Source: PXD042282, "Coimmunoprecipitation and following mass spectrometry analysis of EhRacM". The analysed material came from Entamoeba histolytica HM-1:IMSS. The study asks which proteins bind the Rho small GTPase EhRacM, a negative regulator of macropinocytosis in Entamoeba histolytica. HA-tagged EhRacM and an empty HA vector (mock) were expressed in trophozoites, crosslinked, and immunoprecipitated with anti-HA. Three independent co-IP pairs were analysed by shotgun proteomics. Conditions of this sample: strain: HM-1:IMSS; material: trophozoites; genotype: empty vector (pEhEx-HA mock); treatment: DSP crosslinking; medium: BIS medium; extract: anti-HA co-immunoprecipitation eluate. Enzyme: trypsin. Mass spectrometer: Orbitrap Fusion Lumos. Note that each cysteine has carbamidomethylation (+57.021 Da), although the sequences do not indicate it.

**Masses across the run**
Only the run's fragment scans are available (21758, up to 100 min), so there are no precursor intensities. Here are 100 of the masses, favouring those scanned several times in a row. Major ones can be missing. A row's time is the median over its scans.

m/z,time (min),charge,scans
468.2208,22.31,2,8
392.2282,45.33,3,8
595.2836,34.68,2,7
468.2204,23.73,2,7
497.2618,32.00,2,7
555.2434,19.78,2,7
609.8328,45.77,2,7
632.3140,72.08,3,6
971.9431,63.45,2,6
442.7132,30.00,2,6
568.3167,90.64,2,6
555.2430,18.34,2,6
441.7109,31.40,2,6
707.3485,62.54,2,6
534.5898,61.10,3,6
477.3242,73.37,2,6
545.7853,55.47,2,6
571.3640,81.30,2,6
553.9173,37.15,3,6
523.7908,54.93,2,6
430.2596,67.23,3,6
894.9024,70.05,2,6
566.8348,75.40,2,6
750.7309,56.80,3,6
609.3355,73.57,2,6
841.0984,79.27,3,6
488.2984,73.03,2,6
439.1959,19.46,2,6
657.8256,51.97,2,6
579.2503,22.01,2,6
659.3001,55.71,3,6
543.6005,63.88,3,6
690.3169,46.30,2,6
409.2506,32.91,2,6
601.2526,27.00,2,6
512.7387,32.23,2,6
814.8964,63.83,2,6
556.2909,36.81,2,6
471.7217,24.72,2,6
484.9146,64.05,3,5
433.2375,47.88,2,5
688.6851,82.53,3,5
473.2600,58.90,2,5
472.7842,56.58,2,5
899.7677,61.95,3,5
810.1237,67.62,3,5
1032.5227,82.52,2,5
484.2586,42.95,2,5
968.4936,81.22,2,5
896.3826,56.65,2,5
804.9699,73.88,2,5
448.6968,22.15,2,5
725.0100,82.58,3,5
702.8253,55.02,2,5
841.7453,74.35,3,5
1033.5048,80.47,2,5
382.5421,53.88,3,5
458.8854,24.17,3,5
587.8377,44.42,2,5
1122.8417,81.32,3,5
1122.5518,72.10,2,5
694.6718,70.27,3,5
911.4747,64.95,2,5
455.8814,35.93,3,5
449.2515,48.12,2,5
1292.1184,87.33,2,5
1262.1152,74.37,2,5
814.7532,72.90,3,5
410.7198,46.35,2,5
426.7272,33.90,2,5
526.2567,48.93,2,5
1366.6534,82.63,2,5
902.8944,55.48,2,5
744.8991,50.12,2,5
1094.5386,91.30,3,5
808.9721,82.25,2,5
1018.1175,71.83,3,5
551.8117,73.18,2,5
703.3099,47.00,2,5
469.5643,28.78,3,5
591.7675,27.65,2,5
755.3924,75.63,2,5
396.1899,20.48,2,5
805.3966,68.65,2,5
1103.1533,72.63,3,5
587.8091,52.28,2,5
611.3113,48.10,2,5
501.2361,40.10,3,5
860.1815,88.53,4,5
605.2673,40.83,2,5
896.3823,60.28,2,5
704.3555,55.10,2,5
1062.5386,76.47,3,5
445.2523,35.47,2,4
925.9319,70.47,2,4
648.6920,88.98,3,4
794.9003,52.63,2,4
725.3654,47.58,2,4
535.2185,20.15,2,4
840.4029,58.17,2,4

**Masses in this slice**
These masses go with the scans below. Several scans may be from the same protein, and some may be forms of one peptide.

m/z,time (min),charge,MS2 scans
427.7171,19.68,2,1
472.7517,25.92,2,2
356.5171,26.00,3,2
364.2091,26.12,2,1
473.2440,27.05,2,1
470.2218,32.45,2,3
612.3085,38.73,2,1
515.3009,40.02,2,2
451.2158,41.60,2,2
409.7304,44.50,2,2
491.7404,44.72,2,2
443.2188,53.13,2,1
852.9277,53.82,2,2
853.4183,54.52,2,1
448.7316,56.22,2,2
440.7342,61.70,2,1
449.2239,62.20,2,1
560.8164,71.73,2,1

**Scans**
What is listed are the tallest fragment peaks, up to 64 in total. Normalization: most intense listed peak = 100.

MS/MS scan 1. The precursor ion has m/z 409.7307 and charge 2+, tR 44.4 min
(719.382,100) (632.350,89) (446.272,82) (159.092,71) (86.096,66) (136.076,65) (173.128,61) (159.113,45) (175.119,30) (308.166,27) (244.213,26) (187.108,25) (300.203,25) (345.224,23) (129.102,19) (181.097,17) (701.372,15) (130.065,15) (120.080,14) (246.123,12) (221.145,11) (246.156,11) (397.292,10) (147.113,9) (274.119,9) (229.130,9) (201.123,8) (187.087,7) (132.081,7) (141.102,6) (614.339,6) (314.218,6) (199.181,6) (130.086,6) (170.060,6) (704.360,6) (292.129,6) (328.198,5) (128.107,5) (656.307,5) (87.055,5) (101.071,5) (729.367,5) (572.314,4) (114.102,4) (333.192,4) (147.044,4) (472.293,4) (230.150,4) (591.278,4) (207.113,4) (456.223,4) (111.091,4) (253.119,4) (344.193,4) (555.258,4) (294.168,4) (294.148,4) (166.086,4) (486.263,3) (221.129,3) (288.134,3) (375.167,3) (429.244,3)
Possible peptides:
1. VSWTVAR | confident
Interpreted peaks: 175.119 = y1, 246.156 = y2, 345.224 = y3, 446.272 = y4, 632.350 = y5, 719.382 = y6, 187.108 = b2, 229.130 = y2-NH3, 328.198 = y3-NH3, 429.244 = y4-NH3, 614.339 = y5-H2O, 308.166 = y5-NH3++, 701.372 = y6-H2O, 456.223 = b4-H2O, 159.113 = a2, 173.128 = internal TV-CO, 201.123 = internal TV, 246.123 = internal SW-CO, 274.119 = internal SW, 288.134 = internal WT, 375.167 = internal SWT, 159.092 = Imm-W

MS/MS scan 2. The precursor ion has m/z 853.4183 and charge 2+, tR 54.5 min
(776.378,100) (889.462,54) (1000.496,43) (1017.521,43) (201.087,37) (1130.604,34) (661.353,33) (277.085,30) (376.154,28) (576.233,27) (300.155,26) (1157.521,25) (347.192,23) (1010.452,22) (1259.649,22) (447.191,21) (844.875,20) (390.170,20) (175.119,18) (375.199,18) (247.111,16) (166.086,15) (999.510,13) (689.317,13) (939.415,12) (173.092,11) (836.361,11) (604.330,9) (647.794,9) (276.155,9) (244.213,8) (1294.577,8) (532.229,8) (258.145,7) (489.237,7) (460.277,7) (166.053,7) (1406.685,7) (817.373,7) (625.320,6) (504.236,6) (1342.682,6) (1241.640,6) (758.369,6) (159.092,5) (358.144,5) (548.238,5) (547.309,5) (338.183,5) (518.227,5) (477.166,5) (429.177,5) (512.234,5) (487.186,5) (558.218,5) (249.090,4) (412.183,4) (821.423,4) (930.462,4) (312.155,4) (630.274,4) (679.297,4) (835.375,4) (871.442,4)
Possible peptides:
1. AEVM(ox)EIQIN(deam)GGSIAEK | confident
Interpreted peaks: 276.155 = y2, 347.192 = y3, 460.277 = y4, 547.309 = y5, 604.330 = y6, 661.353 = y7, 776.378 = y8, 889.462 = y9, 1017.521 = y10, 1130.604 = y11, 1259.649 = y12, 1406.685 = y13, 201.087 = b2, 300.155 = b3, 447.191 = b4, 576.233 = b5, 689.317 = b6, 817.373 = b7, 930.462 = b8, 258.145 = y2-H2O, 758.369 = y8-H2O, 999.510 = y10-H2O, 1000.496 = y10-NH3, 1241.640 = y12-H2O, 1342.682 = y13-CH4SO, 429.177 = b4-H2O, 512.234 = b5-CH4SO, 558.218 = b5-H2O, 625.320 = b6-CH4SO, 173.092 = a2, 548.238 = a5, 821.423 = parent-CH4SO++, 247.111 = internal VM(ox), 249.090 = internal M(ox)E-CO, 277.085 = internal M(ox)E, 358.144 = internal EVM(ox)-H2O, 376.154 = internal EVM(ox), 390.170 = internal M(ox)EI, 489.237 = internal VM(ox)EI, 518.227 = internal M(ox)EIQ

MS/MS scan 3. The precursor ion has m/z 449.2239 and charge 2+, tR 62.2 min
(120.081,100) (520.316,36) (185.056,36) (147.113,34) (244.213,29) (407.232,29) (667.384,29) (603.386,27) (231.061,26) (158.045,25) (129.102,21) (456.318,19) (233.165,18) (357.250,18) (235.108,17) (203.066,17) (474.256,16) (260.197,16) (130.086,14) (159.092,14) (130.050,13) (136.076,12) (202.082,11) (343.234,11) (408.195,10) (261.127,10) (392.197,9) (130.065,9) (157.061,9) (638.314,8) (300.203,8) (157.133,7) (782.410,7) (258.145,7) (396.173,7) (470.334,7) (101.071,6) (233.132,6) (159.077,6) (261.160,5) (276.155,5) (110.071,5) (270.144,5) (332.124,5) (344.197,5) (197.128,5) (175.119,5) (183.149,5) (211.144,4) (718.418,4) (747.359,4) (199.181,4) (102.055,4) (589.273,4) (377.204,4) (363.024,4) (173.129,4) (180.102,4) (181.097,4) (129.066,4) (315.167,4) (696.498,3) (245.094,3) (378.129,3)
Possible peptides:
1. N(deam)DFLM(ox)IK | confident
Interpreted peaks: 147.113 = y1, 260.197 = y2, 407.232 = y3, 520.316 = y4, 667.384 = y5, 782.410 = y6, 231.061 = b2, 378.129 = b3, 129.102 = y1-H2O, 130.086 = y1-NH3, 343.234 = y3-CH4SO, 456.318 = y4-CH4SO, 603.386 = y5-CH4SO, 718.418 = y6-CH4SO, 203.066 = a2, 408.195 = internal FLM(ox), 120.081 = Imm-F

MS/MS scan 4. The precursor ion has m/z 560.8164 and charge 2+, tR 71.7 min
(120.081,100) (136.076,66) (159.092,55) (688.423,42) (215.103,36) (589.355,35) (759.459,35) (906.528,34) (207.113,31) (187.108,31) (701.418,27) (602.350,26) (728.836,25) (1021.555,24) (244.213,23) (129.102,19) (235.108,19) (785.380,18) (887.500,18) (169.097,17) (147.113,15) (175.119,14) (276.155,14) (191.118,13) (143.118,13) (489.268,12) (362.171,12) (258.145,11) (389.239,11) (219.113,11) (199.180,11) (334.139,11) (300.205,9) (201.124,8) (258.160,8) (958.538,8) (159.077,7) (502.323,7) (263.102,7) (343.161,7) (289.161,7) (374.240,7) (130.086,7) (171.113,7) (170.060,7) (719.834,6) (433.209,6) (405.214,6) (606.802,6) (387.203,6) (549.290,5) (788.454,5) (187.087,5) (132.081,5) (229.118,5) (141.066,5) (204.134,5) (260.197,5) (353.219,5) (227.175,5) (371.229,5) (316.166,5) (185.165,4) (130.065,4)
Possible peptides:
1. VDFAVSLLEK | confident
Interpreted peaks: 147.113 = y1, 276.155 = y2, 389.239 = y3, 502.323 = y4, 589.355 = y5, 688.423 = y6, 759.459 = y7, 906.528 = y8, 1021.555 = y9, 215.103 = b2, 362.171 = b3, 433.209 = b4, 129.102 = y1-H2O, 130.086 = y1-NH3, 258.145 = y2-H2O, 371.229 = y3-H2O, 187.108 = a2, 405.214 = a4, 143.118 = internal AV-CO, 171.113 = internal AV, 191.118 = internal FA-CO, 199.180 = internal LL-CO, 201.124 = internal SL, 219.113 = internal FA, 227.175 = internal LL, 263.102 = internal DF, 334.139 = internal DFA, 120.081 = Imm-F
Probably mixed in: YAWVLDNLK [z=2] - 235.108 = b2, 260.197 = y2, 374.240 = y3, 489.268 = y4, 602.350 = y5, 701.418 = y6, 887.500 = y7, 958.538 = y8

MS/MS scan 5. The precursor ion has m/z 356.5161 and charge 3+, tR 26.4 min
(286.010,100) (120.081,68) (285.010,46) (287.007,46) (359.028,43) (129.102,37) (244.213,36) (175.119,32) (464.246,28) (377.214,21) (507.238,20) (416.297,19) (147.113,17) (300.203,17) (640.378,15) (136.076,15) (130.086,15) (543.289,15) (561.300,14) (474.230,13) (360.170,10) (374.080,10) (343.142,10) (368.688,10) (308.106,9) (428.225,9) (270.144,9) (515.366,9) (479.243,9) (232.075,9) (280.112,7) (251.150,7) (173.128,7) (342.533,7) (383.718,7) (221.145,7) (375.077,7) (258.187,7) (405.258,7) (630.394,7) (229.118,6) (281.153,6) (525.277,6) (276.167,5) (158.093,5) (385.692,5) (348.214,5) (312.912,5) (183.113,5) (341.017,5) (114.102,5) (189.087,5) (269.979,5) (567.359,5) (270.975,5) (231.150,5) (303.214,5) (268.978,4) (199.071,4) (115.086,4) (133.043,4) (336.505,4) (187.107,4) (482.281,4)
Possible peptides:
1. KACFPSTTR | confident
Interpreted peaks: 175.119 = y1, 276.167 = y2, 377.214 = y3, 464.246 = y4, 561.300 = y5, 281.153 = y5++, 360.170 = b3, 507.238 = b4, 158.093 = y1-NH3, 543.289 = y5-H2O, 183.113 = b2-NH3, 343.142 = b3-NH3, 479.243 = a4, 120.081 = Imm-F, 133.043 = Imm-C(cam)

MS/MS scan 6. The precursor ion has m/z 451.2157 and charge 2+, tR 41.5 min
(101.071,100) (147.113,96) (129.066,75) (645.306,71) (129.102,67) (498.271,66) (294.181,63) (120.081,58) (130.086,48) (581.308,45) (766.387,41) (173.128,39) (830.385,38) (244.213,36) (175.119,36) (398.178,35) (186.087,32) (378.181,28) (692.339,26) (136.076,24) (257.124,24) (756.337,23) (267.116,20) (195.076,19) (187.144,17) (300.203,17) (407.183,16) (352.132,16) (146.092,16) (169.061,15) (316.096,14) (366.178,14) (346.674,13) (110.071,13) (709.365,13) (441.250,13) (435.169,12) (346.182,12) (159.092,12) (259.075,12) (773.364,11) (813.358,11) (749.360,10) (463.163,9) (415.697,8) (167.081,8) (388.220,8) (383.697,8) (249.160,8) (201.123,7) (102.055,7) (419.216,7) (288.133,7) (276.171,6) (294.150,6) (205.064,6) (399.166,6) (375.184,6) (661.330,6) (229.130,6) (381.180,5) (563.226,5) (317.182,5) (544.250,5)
Possible peptides:
1. AGQM(ox)GFFK | confident
Interpreted peaks: 147.113 = y1, 294.181 = y2, 441.250 = y3, 498.271 = y4, 645.306 = y5, 773.364 = y6, 830.385 = y7, 415.697 = y7++, 129.066 = b2, 257.124 = b3, 129.102 = y1-H2O, 130.086 = y1-NH3, 276.171 = y2-H2O, 581.308 = y5-CH4SO, 709.365 = y6-CH4SO, 756.337 = y6-NH3, 766.387 = y7-CH4SO, 813.358 = y7-NH3, 383.697 = y7-CH4SO++, 407.183 = y7-NH3++, 544.250 = b6-CH4SO, 101.071 = a2, 229.130 = a3, 419.216 = parent-CH4SO++, 186.087 = internal GQ, 205.064 = internal M(ox)G, 352.132 = internal M(ox)GF, 120.081 = Imm-F

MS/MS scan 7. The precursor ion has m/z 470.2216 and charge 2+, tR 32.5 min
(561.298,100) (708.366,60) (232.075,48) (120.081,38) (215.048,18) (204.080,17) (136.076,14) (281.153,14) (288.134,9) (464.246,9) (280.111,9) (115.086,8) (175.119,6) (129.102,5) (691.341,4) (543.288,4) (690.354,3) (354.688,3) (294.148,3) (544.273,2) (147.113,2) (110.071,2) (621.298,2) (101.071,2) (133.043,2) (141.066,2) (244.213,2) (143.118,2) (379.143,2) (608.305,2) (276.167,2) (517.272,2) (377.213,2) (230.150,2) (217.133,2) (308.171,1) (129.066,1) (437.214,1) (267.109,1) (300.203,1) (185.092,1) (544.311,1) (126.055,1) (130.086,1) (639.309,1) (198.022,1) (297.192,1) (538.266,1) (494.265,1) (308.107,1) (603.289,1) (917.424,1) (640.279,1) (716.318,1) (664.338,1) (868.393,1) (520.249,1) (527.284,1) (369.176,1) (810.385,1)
Compared with scan 5, the neutral mass is about 128.10 Da lighter. Shared peaks include that scan's y1, y2, y3, y4, y5 and y5++. Shifted by that mass: scan 5's b3 to 232.075 (b2 here), b4 to 379.143 (b3 here).
Possible peptides:
1. ACFPSTTR | confident
Interpreted peaks: 175.119 = y1, 276.167 = y2, 377.213 = y3, 464.246 = y4, 561.298 = y5, 281.153 = y5++, 708.366 = y6, 354.688 = y6++, 868.393 = y7, 232.075 = b2, 379.143 = b3, 543.288 = y5-H2O, 544.273 = y5-NH3, 690.354 = y6-H2O, 691.341 = y6-NH3, 204.080 = a2, 185.092 = internal PS, 280.111 = internal CF-CO, 308.107 = internal CF, 120.081 = Imm-F, 133.043 = Imm-C(cam)

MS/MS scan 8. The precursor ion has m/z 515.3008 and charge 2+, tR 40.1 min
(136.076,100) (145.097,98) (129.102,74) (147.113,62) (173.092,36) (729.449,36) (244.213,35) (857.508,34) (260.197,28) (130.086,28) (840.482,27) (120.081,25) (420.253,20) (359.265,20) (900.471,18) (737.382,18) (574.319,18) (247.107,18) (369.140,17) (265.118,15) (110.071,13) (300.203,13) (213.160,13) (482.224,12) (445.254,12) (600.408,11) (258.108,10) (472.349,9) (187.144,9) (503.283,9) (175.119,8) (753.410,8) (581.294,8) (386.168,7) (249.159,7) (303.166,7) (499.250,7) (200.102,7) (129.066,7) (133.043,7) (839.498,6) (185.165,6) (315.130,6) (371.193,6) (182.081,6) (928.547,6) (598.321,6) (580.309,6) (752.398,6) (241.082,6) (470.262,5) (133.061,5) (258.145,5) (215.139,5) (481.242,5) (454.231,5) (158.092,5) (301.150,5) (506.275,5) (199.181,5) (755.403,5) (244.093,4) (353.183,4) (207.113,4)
Possible peptides:
1. TAQEQIVLK | confident
Interpreted peaks: 147.113 = y1, 260.197 = y2, 359.265 = y3, 472.349 = y4, 600.408 = y5, 729.449 = y6, 857.508 = y7, 928.547 = y8, 173.092 = b2, 301.150 = b3, 129.102 = y1-H2O, 130.086 = y1-NH3, 839.498 = y7-H2O, 840.482 = y7-NH3, 420.253 = y7-H2O++, 752.398 = b7-H2O, 145.097 = a2, 185.165 = internal IV-CO, 200.102 = internal AQ, 213.160 = internal IV, 258.108 = internal QE, 353.183 = internal EQI-H2O, 371.193 = internal EQI, 386.168 = internal QEQ, 470.262 = internal EQIV, 499.250 = internal QEQI

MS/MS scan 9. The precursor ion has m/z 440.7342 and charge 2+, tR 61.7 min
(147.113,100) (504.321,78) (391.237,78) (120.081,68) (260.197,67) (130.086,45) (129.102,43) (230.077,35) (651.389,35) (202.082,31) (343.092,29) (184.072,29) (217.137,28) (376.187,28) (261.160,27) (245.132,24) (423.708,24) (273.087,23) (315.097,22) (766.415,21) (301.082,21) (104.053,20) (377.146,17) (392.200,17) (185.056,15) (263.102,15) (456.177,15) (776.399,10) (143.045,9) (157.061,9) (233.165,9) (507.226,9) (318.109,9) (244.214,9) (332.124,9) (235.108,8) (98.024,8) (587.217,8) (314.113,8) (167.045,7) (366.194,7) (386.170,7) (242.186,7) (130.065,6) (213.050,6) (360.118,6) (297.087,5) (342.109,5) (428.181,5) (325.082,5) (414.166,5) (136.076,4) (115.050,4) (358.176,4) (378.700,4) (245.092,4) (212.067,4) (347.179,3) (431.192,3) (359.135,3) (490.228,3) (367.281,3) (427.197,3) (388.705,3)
Possible peptides:
1. NDFLMIK | confident
Interpreted peaks: 147.113 = y1, 260.197 = y2, 391.237 = y3, 504.321 = y4, 651.389 = y5, 766.415 = y6, 230.077 = b2, 377.146 = b3, 490.228 = b4, 129.102 = y1-H2O, 130.086 = y1-NH3, 242.186 = y2-H2O, 212.067 = b2-H2O, 213.050 = b2-NH3, 359.135 = b3-H2O, 360.118 = b3-NH3, 202.082 = a2, 217.137 = internal LM-CO, 233.165 = internal FL-CO, 235.108 = internal DF-CO, 245.132 = internal LM, 261.160 = internal FL, 263.102 = internal DF, 376.187 = internal DFL, 392.200 = internal FLM, 507.226 = internal DFLM, 104.053 = Imm-M, 120.081 = Imm-F

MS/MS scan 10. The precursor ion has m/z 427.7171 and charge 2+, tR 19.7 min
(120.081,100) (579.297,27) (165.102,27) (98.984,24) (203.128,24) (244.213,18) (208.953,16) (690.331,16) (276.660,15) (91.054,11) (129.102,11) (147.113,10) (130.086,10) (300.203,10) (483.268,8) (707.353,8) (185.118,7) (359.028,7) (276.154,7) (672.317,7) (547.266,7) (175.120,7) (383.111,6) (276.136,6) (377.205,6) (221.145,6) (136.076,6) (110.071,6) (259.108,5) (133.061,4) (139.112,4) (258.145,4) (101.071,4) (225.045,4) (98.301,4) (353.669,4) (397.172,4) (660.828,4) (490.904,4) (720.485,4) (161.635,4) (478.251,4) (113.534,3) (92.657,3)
Possible peptides:
1. FQTTTEK | confident
Interpreted peaks: 147.113 = y1, 276.154 = y2, 377.205 = y3, 478.251 = y4, 579.297 = y5, 707.353 = y6, 276.136 = b2, 129.102 = y1-H2O, 130.086 = y1-NH3, 258.145 = y2-H2O, 690.331 = y6-NH3, 259.108 = b2-NH3, 101.071 = Imm-Q, 120.081 = Imm-F

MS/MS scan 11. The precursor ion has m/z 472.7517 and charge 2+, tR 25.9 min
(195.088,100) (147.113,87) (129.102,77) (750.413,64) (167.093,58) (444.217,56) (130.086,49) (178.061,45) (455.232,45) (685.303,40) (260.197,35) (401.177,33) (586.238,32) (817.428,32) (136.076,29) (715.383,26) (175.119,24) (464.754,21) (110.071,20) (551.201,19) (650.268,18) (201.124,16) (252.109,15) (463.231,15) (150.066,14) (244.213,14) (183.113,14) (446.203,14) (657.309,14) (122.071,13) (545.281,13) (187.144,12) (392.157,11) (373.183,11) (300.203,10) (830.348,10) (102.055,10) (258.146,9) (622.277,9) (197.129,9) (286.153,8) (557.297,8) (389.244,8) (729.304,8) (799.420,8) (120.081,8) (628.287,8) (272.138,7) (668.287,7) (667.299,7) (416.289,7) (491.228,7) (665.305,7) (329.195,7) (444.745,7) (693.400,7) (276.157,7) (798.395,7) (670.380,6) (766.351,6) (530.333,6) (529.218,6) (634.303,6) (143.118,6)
Possible peptides:
1. GHGYNGVIK | confident
Interpreted peaks: 147.113 = y1, 260.197 = y2, 416.289 = y4, 530.333 = y5, 693.400 = y6, 750.413 = y7, 195.088 = b2, 252.109 = b3, 529.218 = b5, 586.238 = b6, 685.303 = b7, 798.395 = b8, 129.102 = y1-H2O, 130.086 = y1-NH3, 667.299 = b7-H2O, 668.287 = b7-NH3, 167.093 = a2, 657.309 = a7, 392.157 = internal GYNG, 110.071 = Imm-H, 136.076 = Imm-Y

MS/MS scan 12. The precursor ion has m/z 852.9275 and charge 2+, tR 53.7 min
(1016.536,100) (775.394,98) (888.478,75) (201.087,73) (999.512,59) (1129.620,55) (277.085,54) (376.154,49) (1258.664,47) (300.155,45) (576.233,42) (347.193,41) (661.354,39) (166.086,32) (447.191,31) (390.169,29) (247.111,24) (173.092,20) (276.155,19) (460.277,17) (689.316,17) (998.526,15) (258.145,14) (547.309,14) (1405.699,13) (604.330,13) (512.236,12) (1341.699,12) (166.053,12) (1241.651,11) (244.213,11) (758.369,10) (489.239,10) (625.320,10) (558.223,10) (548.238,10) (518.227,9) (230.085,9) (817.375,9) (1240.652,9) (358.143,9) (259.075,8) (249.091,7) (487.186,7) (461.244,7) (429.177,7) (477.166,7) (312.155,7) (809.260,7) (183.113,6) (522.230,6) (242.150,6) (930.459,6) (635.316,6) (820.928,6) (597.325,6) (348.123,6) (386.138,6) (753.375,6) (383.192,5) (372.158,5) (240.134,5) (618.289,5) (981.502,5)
Relative to scan 2, the neutral mass is about 0.98 Da lighter. The peaks in common include that scan's b7, b8, y2, y3, y4, y5, y6 and y7. Moved by the same mass: that scan's y8 to 775.394, y9 to 888.478, y10 to 1016.536, y11 to 1129.620, y12 to 1258.664.
Possible peptides:
1. AEVM(ox)EIQINGGSIAEK | confident
Interpreted peaks: 276.155 = y2, 347.193 = y3, 460.277 = y4, 547.309 = y5, 604.330 = y6, 661.354 = y7, 775.394 = y8, 888.478 = y9, 1016.536 = y10, 1129.620 = y11, 1258.664 = y12, 1405.699 = y13, 201.087 = b2, 300.155 = b3, 447.191 = b4, 576.233 = b5, 689.316 = b6, 817.375 = b7, 930.459 = b8, 258.145 = y2-H2O, 758.369 = y8-NH3, 998.526 = y10-H2O, 999.512 = y10-NH3, 1240.652 = y12-H2O, 1341.699 = y13-CH4SO, 383.192 = b4-CH4SO, 429.177 = b4-H2O, 512.236 = b5-CH4SO, 558.223 = b5-H2O, 625.320 = b6-CH4SO, 753.375 = b7-CH4SO, 173.092 = a2, 548.238 = a5, 820.928 = parent-CH4SO++, 242.150 = internal IQ, 247.111 = internal VM(ox), 249.091 = internal M(ox)E-CO, 259.075 = internal M(ox)E-H2O, 277.085 = internal M(ox)E, 358.143 = internal EVM(ox)-H2O, 372.158 = internal M(ox)EI-H2O, 376.154 = internal EVM(ox), 390.169 = internal M(ox)EI, 489.239 = internal VM(ox)EI, 518.227 = internal M(ox)EIQ, 1241.651 = y12-H2O 13C

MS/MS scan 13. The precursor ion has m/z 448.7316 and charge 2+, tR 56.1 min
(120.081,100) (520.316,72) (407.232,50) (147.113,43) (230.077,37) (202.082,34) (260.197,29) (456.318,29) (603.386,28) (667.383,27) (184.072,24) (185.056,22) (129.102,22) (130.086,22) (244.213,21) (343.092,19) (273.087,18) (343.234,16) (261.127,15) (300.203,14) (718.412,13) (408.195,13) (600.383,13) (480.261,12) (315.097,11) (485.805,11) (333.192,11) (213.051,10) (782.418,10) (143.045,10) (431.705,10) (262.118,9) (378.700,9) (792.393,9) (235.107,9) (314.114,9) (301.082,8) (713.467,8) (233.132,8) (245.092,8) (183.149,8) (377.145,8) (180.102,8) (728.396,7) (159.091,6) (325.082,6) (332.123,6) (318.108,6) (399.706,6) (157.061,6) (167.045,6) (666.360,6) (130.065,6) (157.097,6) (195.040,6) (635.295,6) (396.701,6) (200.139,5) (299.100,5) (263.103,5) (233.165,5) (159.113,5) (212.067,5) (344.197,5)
Relative to scan 3, the neutral mass is about 0.98 Da lighter. Shared peaks include that scan's y1, y2, y3, y4, y5 and y6. Shifted by that mass: scan 3's b2 to 230.077, b3 to 377.145.
Possible peptides:
1. NDFLM(ox)IK | confident
Interpreted peaks: 147.113 = y1, 260.197 = y2, 407.232 = y3, 520.316 = y4, 667.383 = y5, 782.418 = y6, 230.077 = b2, 377.145 = b3, 129.102 = y1-H2O, 130.086 = y1-NH3, 343.234 = y3-CH4SO, 456.318 = y4-CH4SO, 603.386 = y5-CH4SO, 718.412 = y6-CH4SO, 212.067 = b2-H2O, 213.051 = b2-NH3, 202.082 = a2, 233.132 = internal LM(ox)-CO, 235.107 = internal DF-CO, 261.127 = internal LM(ox), 263.103 = internal DF, 408.195 = internal FLM(ox), 120.081 = Imm-F

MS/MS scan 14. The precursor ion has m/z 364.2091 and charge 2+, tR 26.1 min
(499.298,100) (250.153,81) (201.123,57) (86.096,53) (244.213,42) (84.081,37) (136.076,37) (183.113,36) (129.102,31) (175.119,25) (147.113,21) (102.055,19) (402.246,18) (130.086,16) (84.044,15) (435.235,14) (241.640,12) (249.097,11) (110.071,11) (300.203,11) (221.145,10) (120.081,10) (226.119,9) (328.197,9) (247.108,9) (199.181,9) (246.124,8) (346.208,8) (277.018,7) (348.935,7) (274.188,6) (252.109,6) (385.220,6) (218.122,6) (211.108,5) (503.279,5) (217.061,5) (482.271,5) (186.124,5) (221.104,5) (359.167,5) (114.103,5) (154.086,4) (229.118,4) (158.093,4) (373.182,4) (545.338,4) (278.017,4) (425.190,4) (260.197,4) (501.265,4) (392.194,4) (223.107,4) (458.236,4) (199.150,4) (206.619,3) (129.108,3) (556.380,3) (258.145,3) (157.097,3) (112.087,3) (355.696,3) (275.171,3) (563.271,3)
Possible peptides: unknown

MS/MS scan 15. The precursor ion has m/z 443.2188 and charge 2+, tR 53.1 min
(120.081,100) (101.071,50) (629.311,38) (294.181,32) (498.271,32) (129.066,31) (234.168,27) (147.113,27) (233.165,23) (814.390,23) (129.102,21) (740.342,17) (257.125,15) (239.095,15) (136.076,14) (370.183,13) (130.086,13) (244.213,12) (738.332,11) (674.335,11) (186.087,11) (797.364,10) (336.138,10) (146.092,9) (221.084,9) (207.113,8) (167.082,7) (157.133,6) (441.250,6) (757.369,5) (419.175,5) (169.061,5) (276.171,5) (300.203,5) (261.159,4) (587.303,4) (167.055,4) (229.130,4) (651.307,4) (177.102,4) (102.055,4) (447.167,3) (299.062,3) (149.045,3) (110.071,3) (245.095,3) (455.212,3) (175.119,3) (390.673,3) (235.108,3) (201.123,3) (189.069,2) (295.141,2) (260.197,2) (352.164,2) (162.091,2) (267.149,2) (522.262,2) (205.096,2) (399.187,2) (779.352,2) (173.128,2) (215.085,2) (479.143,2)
Compared with scan 6, the neutral mass is about 15.99 Da lighter. The peaks in common include that scan's b2, b3, y1, y2, y3 and y4. Shifted by that mass: that scan's y5 to 629.311, y6 to 757.369, y7 to 814.390.
Possible peptides:
1. AGQMGFFK | confident
Interpreted peaks: 147.113 = y1, 294.181 = y2, 441.250 = y3, 498.271 = y4, 629.311 = y5, 757.369 = y6, 814.390 = y7, 129.066 = b2, 257.125 = b3, 129.102 = y1-H2O, 130.086 = y1-NH3, 276.171 = y2-H2O, 740.342 = y6-NH3, 797.364 = y7-NH3, 399.187 = y7-NH3++, 101.071 = a2, 229.130 = a3, 177.102 = internal GF-CO, 186.087 = internal GQ, 189.069 = internal MG, 205.096 = internal GF, 267.149 = internal FF-CO, 295.141 = internal FF, 336.138 = internal MGF, 352.164 = internal GFF, 120.081 = Imm-F

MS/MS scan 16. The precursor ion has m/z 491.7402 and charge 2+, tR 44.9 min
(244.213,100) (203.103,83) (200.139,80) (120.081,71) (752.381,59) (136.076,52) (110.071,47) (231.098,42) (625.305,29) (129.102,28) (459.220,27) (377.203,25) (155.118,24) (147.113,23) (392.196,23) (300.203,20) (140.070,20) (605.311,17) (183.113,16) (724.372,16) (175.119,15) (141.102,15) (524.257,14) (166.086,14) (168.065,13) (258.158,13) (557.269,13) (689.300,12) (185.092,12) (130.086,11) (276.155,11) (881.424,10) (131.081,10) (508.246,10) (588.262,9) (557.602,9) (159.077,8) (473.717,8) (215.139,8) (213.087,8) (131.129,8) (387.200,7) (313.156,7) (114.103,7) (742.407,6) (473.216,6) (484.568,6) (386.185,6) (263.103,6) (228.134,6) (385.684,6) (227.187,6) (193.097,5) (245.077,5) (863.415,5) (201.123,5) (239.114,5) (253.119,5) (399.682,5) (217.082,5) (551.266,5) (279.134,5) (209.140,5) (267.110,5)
Possible peptides:
1. TEFDITEK | confident
Interpreted peaks: 147.113 = y1, 276.155 = y2, 377.203 = y3, 605.311 = y5, 752.381 = y6, 881.424 = y7, 231.098 = b2, 129.102 = y1-H2O, 130.086 = y1-NH3, 863.415 = y7-H2O, 213.087 = b2-H2O, 588.262 = b5-H2O, 203.103 = a2, 120.081 = Imm-F

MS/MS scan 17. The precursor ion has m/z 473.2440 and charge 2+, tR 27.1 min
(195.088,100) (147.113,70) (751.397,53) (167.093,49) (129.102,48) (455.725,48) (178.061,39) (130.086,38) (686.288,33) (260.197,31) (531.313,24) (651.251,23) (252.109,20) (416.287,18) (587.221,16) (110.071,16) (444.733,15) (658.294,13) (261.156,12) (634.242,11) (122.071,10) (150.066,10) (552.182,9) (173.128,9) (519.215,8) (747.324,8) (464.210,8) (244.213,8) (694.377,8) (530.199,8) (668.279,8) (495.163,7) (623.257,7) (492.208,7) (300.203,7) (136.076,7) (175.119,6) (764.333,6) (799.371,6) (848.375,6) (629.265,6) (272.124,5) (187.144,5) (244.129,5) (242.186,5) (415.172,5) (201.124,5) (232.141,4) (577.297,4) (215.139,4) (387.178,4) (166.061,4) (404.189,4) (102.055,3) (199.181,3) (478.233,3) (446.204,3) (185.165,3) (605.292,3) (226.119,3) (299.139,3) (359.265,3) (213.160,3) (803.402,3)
Compared with scan 11, the neutral mass is about 0.98 Da heavier. Shared peaks include that scan's b2, b3, y1, y2 and y4. Moved by the same mass: that scan's b5 to 530.199, b6 to 587.221, b7 to 686.288, b8 to 799.371, y5 to 531.313.
Possible peptides:
1. GHGYN(deam)GVIK | confident
Interpreted peaks: 147.113 = y1, 260.197 = y2, 359.265 = y3, 416.287 = y4, 531.313 = y5, 694.377 = y6, 751.397 = y7, 444.733 = y8++, 195.088 = b2, 252.109 = b3, 415.172 = b4, 530.199 = b5, 587.221 = b6, 686.288 = b7, 799.371 = b8, 129.102 = y1-H2O, 130.086 = y1-NH3, 242.186 = y2-H2O, 668.279 = b7-H2O, 167.093 = a2, 387.178 = a4, 658.294 = a7, 185.165 = internal VI-CO, 213.160 = internal VI, 272.124 = internal N(deam)GV, 110.071 = Imm-H, 136.076 = Imm-Y

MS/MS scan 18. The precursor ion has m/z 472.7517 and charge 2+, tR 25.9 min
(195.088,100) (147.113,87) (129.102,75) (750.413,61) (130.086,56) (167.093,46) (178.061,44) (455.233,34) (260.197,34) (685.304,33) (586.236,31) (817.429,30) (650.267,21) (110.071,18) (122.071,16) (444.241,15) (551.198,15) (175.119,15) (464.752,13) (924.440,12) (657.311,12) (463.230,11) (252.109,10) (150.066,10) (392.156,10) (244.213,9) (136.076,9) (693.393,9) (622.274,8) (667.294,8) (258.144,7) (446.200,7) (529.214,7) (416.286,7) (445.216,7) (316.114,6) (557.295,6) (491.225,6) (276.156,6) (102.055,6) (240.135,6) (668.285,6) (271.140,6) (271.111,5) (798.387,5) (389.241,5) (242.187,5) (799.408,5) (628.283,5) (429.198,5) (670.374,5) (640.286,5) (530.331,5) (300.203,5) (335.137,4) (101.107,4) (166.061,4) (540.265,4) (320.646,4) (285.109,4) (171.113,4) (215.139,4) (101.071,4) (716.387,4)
Same precursor as scan 11 and at about the same time. The peaks in common include that scan's b7, b8, y1, y2, y4, y5, y6 and y7.
Possible peptides:
1. GHGYNGVIK | confident
Interpreted peaks: 147.113 = y1, 260.197 = y2, 416.286 = y4, 530.331 = y5, 693.393 = y6, 750.413 = y7, 444.241 = y8++, 195.088 = b2, 252.109 = b3, 529.214 = b5, 586.236 = b6, 685.304 = b7, 798.387 = b8, 129.102 = y1-H2O, 130.086 = y1-NH3, 242.187 = y2-H2O, 285.109 = b6-NH3++, 667.294 = b7-H2O, 668.285 = b7-NH3, 167.093 = a2, 657.311 = a7, 271.140 = internal NGV, 335.137 = internal GYN, 392.156 = internal GYNG, 101.107 = Imm-K, 110.071 = Imm-H, 136.076 = Imm-Y

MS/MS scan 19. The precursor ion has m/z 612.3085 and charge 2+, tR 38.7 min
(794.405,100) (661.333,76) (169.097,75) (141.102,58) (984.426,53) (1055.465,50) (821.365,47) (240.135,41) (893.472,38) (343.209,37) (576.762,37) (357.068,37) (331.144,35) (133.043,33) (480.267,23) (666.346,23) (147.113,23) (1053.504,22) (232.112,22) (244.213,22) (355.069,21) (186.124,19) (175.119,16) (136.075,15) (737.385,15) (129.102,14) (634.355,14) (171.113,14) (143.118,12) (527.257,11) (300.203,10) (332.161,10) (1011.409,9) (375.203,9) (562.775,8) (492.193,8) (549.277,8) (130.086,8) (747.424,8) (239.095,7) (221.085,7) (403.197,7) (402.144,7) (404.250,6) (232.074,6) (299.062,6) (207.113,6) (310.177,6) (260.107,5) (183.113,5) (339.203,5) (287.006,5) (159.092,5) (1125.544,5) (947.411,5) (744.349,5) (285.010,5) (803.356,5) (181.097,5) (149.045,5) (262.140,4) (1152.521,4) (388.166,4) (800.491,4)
Possible peptides:
1. VACVGAWHPAR | confident
Interpreted peaks: 175.119 = y1, 343.209 = y3, 480.267 = y4, 666.346 = y5, 737.385 = y6, 794.405 = y7, 893.472 = y8, 1053.504 = y9, 527.257 = y9++, 562.775 = y10++, 171.113 = b2, 331.144 = b3, 744.349 = b7, 143.118 = a2, 388.166 = internal ACVG, 133.043 = Imm-C(cam), 159.092 = Imm-W
Probably mixed in: APAYCPCGSIK [z=2] - 147.113 = y1, 169.097 = b2, 240.135 = b3, 403.197 = b4, 404.250 = y4, 661.333 = y6, 821.365 = y7, 984.426 = y8, 1055.465 = y9, 1152.521 = y10

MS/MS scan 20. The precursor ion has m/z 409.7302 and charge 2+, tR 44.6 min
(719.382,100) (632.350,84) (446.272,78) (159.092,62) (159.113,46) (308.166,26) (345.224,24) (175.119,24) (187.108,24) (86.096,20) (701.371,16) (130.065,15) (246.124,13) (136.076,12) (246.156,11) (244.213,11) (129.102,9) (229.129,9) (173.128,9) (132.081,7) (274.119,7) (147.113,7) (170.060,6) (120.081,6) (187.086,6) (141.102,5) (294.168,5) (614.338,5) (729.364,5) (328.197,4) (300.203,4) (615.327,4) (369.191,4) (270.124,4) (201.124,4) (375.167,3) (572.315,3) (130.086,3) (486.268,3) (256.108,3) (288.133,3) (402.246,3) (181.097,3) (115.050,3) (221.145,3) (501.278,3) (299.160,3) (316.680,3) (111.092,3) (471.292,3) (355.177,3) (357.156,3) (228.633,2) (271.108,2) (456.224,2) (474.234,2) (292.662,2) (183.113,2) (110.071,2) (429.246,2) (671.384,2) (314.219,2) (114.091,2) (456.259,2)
Same precursor as scan 1 and at about the same time. Shared peaks include that scan's b2, y1, y2, y3, y4, y5 and y6.
Possible peptides:
1. VSWTVAR | confident
Interpreted peaks: 175.119 = y1, 246.156 = y2, 345.224 = y3, 446.272 = y4, 632.350 = y5, 316.680 = y5++, 719.382 = y6, 187.108 = b2, 474.234 = b4, 229.129 = y2-NH3, 328.197 = y3-NH3, 429.246 = y4-NH3, 614.338 = y5-H2O, 615.327 = y5-NH3, 308.166 = y5-NH3++, 701.371 = y6-H2O, 355.177 = b3-H2O, 456.224 = b4-H2O, 159.113 = a2, 173.128 = internal TV-CO, 183.113 = internal TV-H2O, 201.124 = internal TV, 246.124 = internal SW-CO, 256.108 = internal SW-H2O, 270.124 = internal WT-H2O, 274.119 = internal SW, 288.133 = internal WT, 357.156 = internal SWT-H2O, 375.167 = internal SWT, 159.092 = Imm-W

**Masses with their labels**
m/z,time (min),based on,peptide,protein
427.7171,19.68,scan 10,FQTTTEK,"60S ribosomal protein L3, putative (C4LW09)"
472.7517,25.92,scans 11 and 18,GHGYNGVIK,"60S ribosomal protein L3, putative (C4LW09)"
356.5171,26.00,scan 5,KACFPSTTR,"60S ribosomal protein L3, putative (C4LW09)"
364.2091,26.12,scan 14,unassigned,-
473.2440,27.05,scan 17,GHGYN(deam)GVIK,"60S ribosomal protein L3, putative (C4LW09)"
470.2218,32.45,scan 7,ACFPSTTR,"60S ribosomal protein L3, putative (C4LW09)"
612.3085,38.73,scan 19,VACVGAWHPAR,"60S ribosomal protein L3, putative (C4LW09)"
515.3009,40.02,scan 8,TAQEQIVLK,"60S ribosomal protein L3, putative (C4LW09)"
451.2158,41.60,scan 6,AGQM(ox)GFFK,"60S ribosomal protein L3, putative (C4LW09)"
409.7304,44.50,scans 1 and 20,VSWTVAR,"60S ribosomal protein L3, putative (C4LW09)"
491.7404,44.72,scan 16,TEFDITEK,"60S ribosomal protein L3, putative (C4LW09)"
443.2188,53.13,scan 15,AGQMGFFK,"60S ribosomal protein L3, putative (C4LW09)"
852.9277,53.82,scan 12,AEVM(ox)EIQINGGSIAEK,"60S ribosomal protein L3, putative (C4LW09)"
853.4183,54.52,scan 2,AEVM(ox)EIQIN(deam)GGSIAEK,"60S ribosomal protein L3, putative (C4LW09)"
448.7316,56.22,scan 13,NDFLM(ox)IK,"60S ribosomal protein L3, putative (C4LW09)"
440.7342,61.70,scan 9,NDFLMIK,"60S ribosomal protein L3, putative (C4LW09)"
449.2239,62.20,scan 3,N(deam)DFLM(ox)IK,"60S ribosomal protein L3, putative (C4LW09)"
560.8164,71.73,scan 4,VDFAVSLLEK,"60S ribosomal protein L3, putative (C4LW09)"

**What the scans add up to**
- Scans 1, 2, 3, 4, 5, 6, 7, 8, 9, 10, 11, 12, 13, 15, 16, 17, 18, 19 and 20: 12 peptides of 60S ribosomal protein L3, putative (EHI_005890, C4LW09). These scans cover residues 178-203, 225-233, 251-276, 297-304, 320-326, 341-358 and 371-377 of its 402 residues.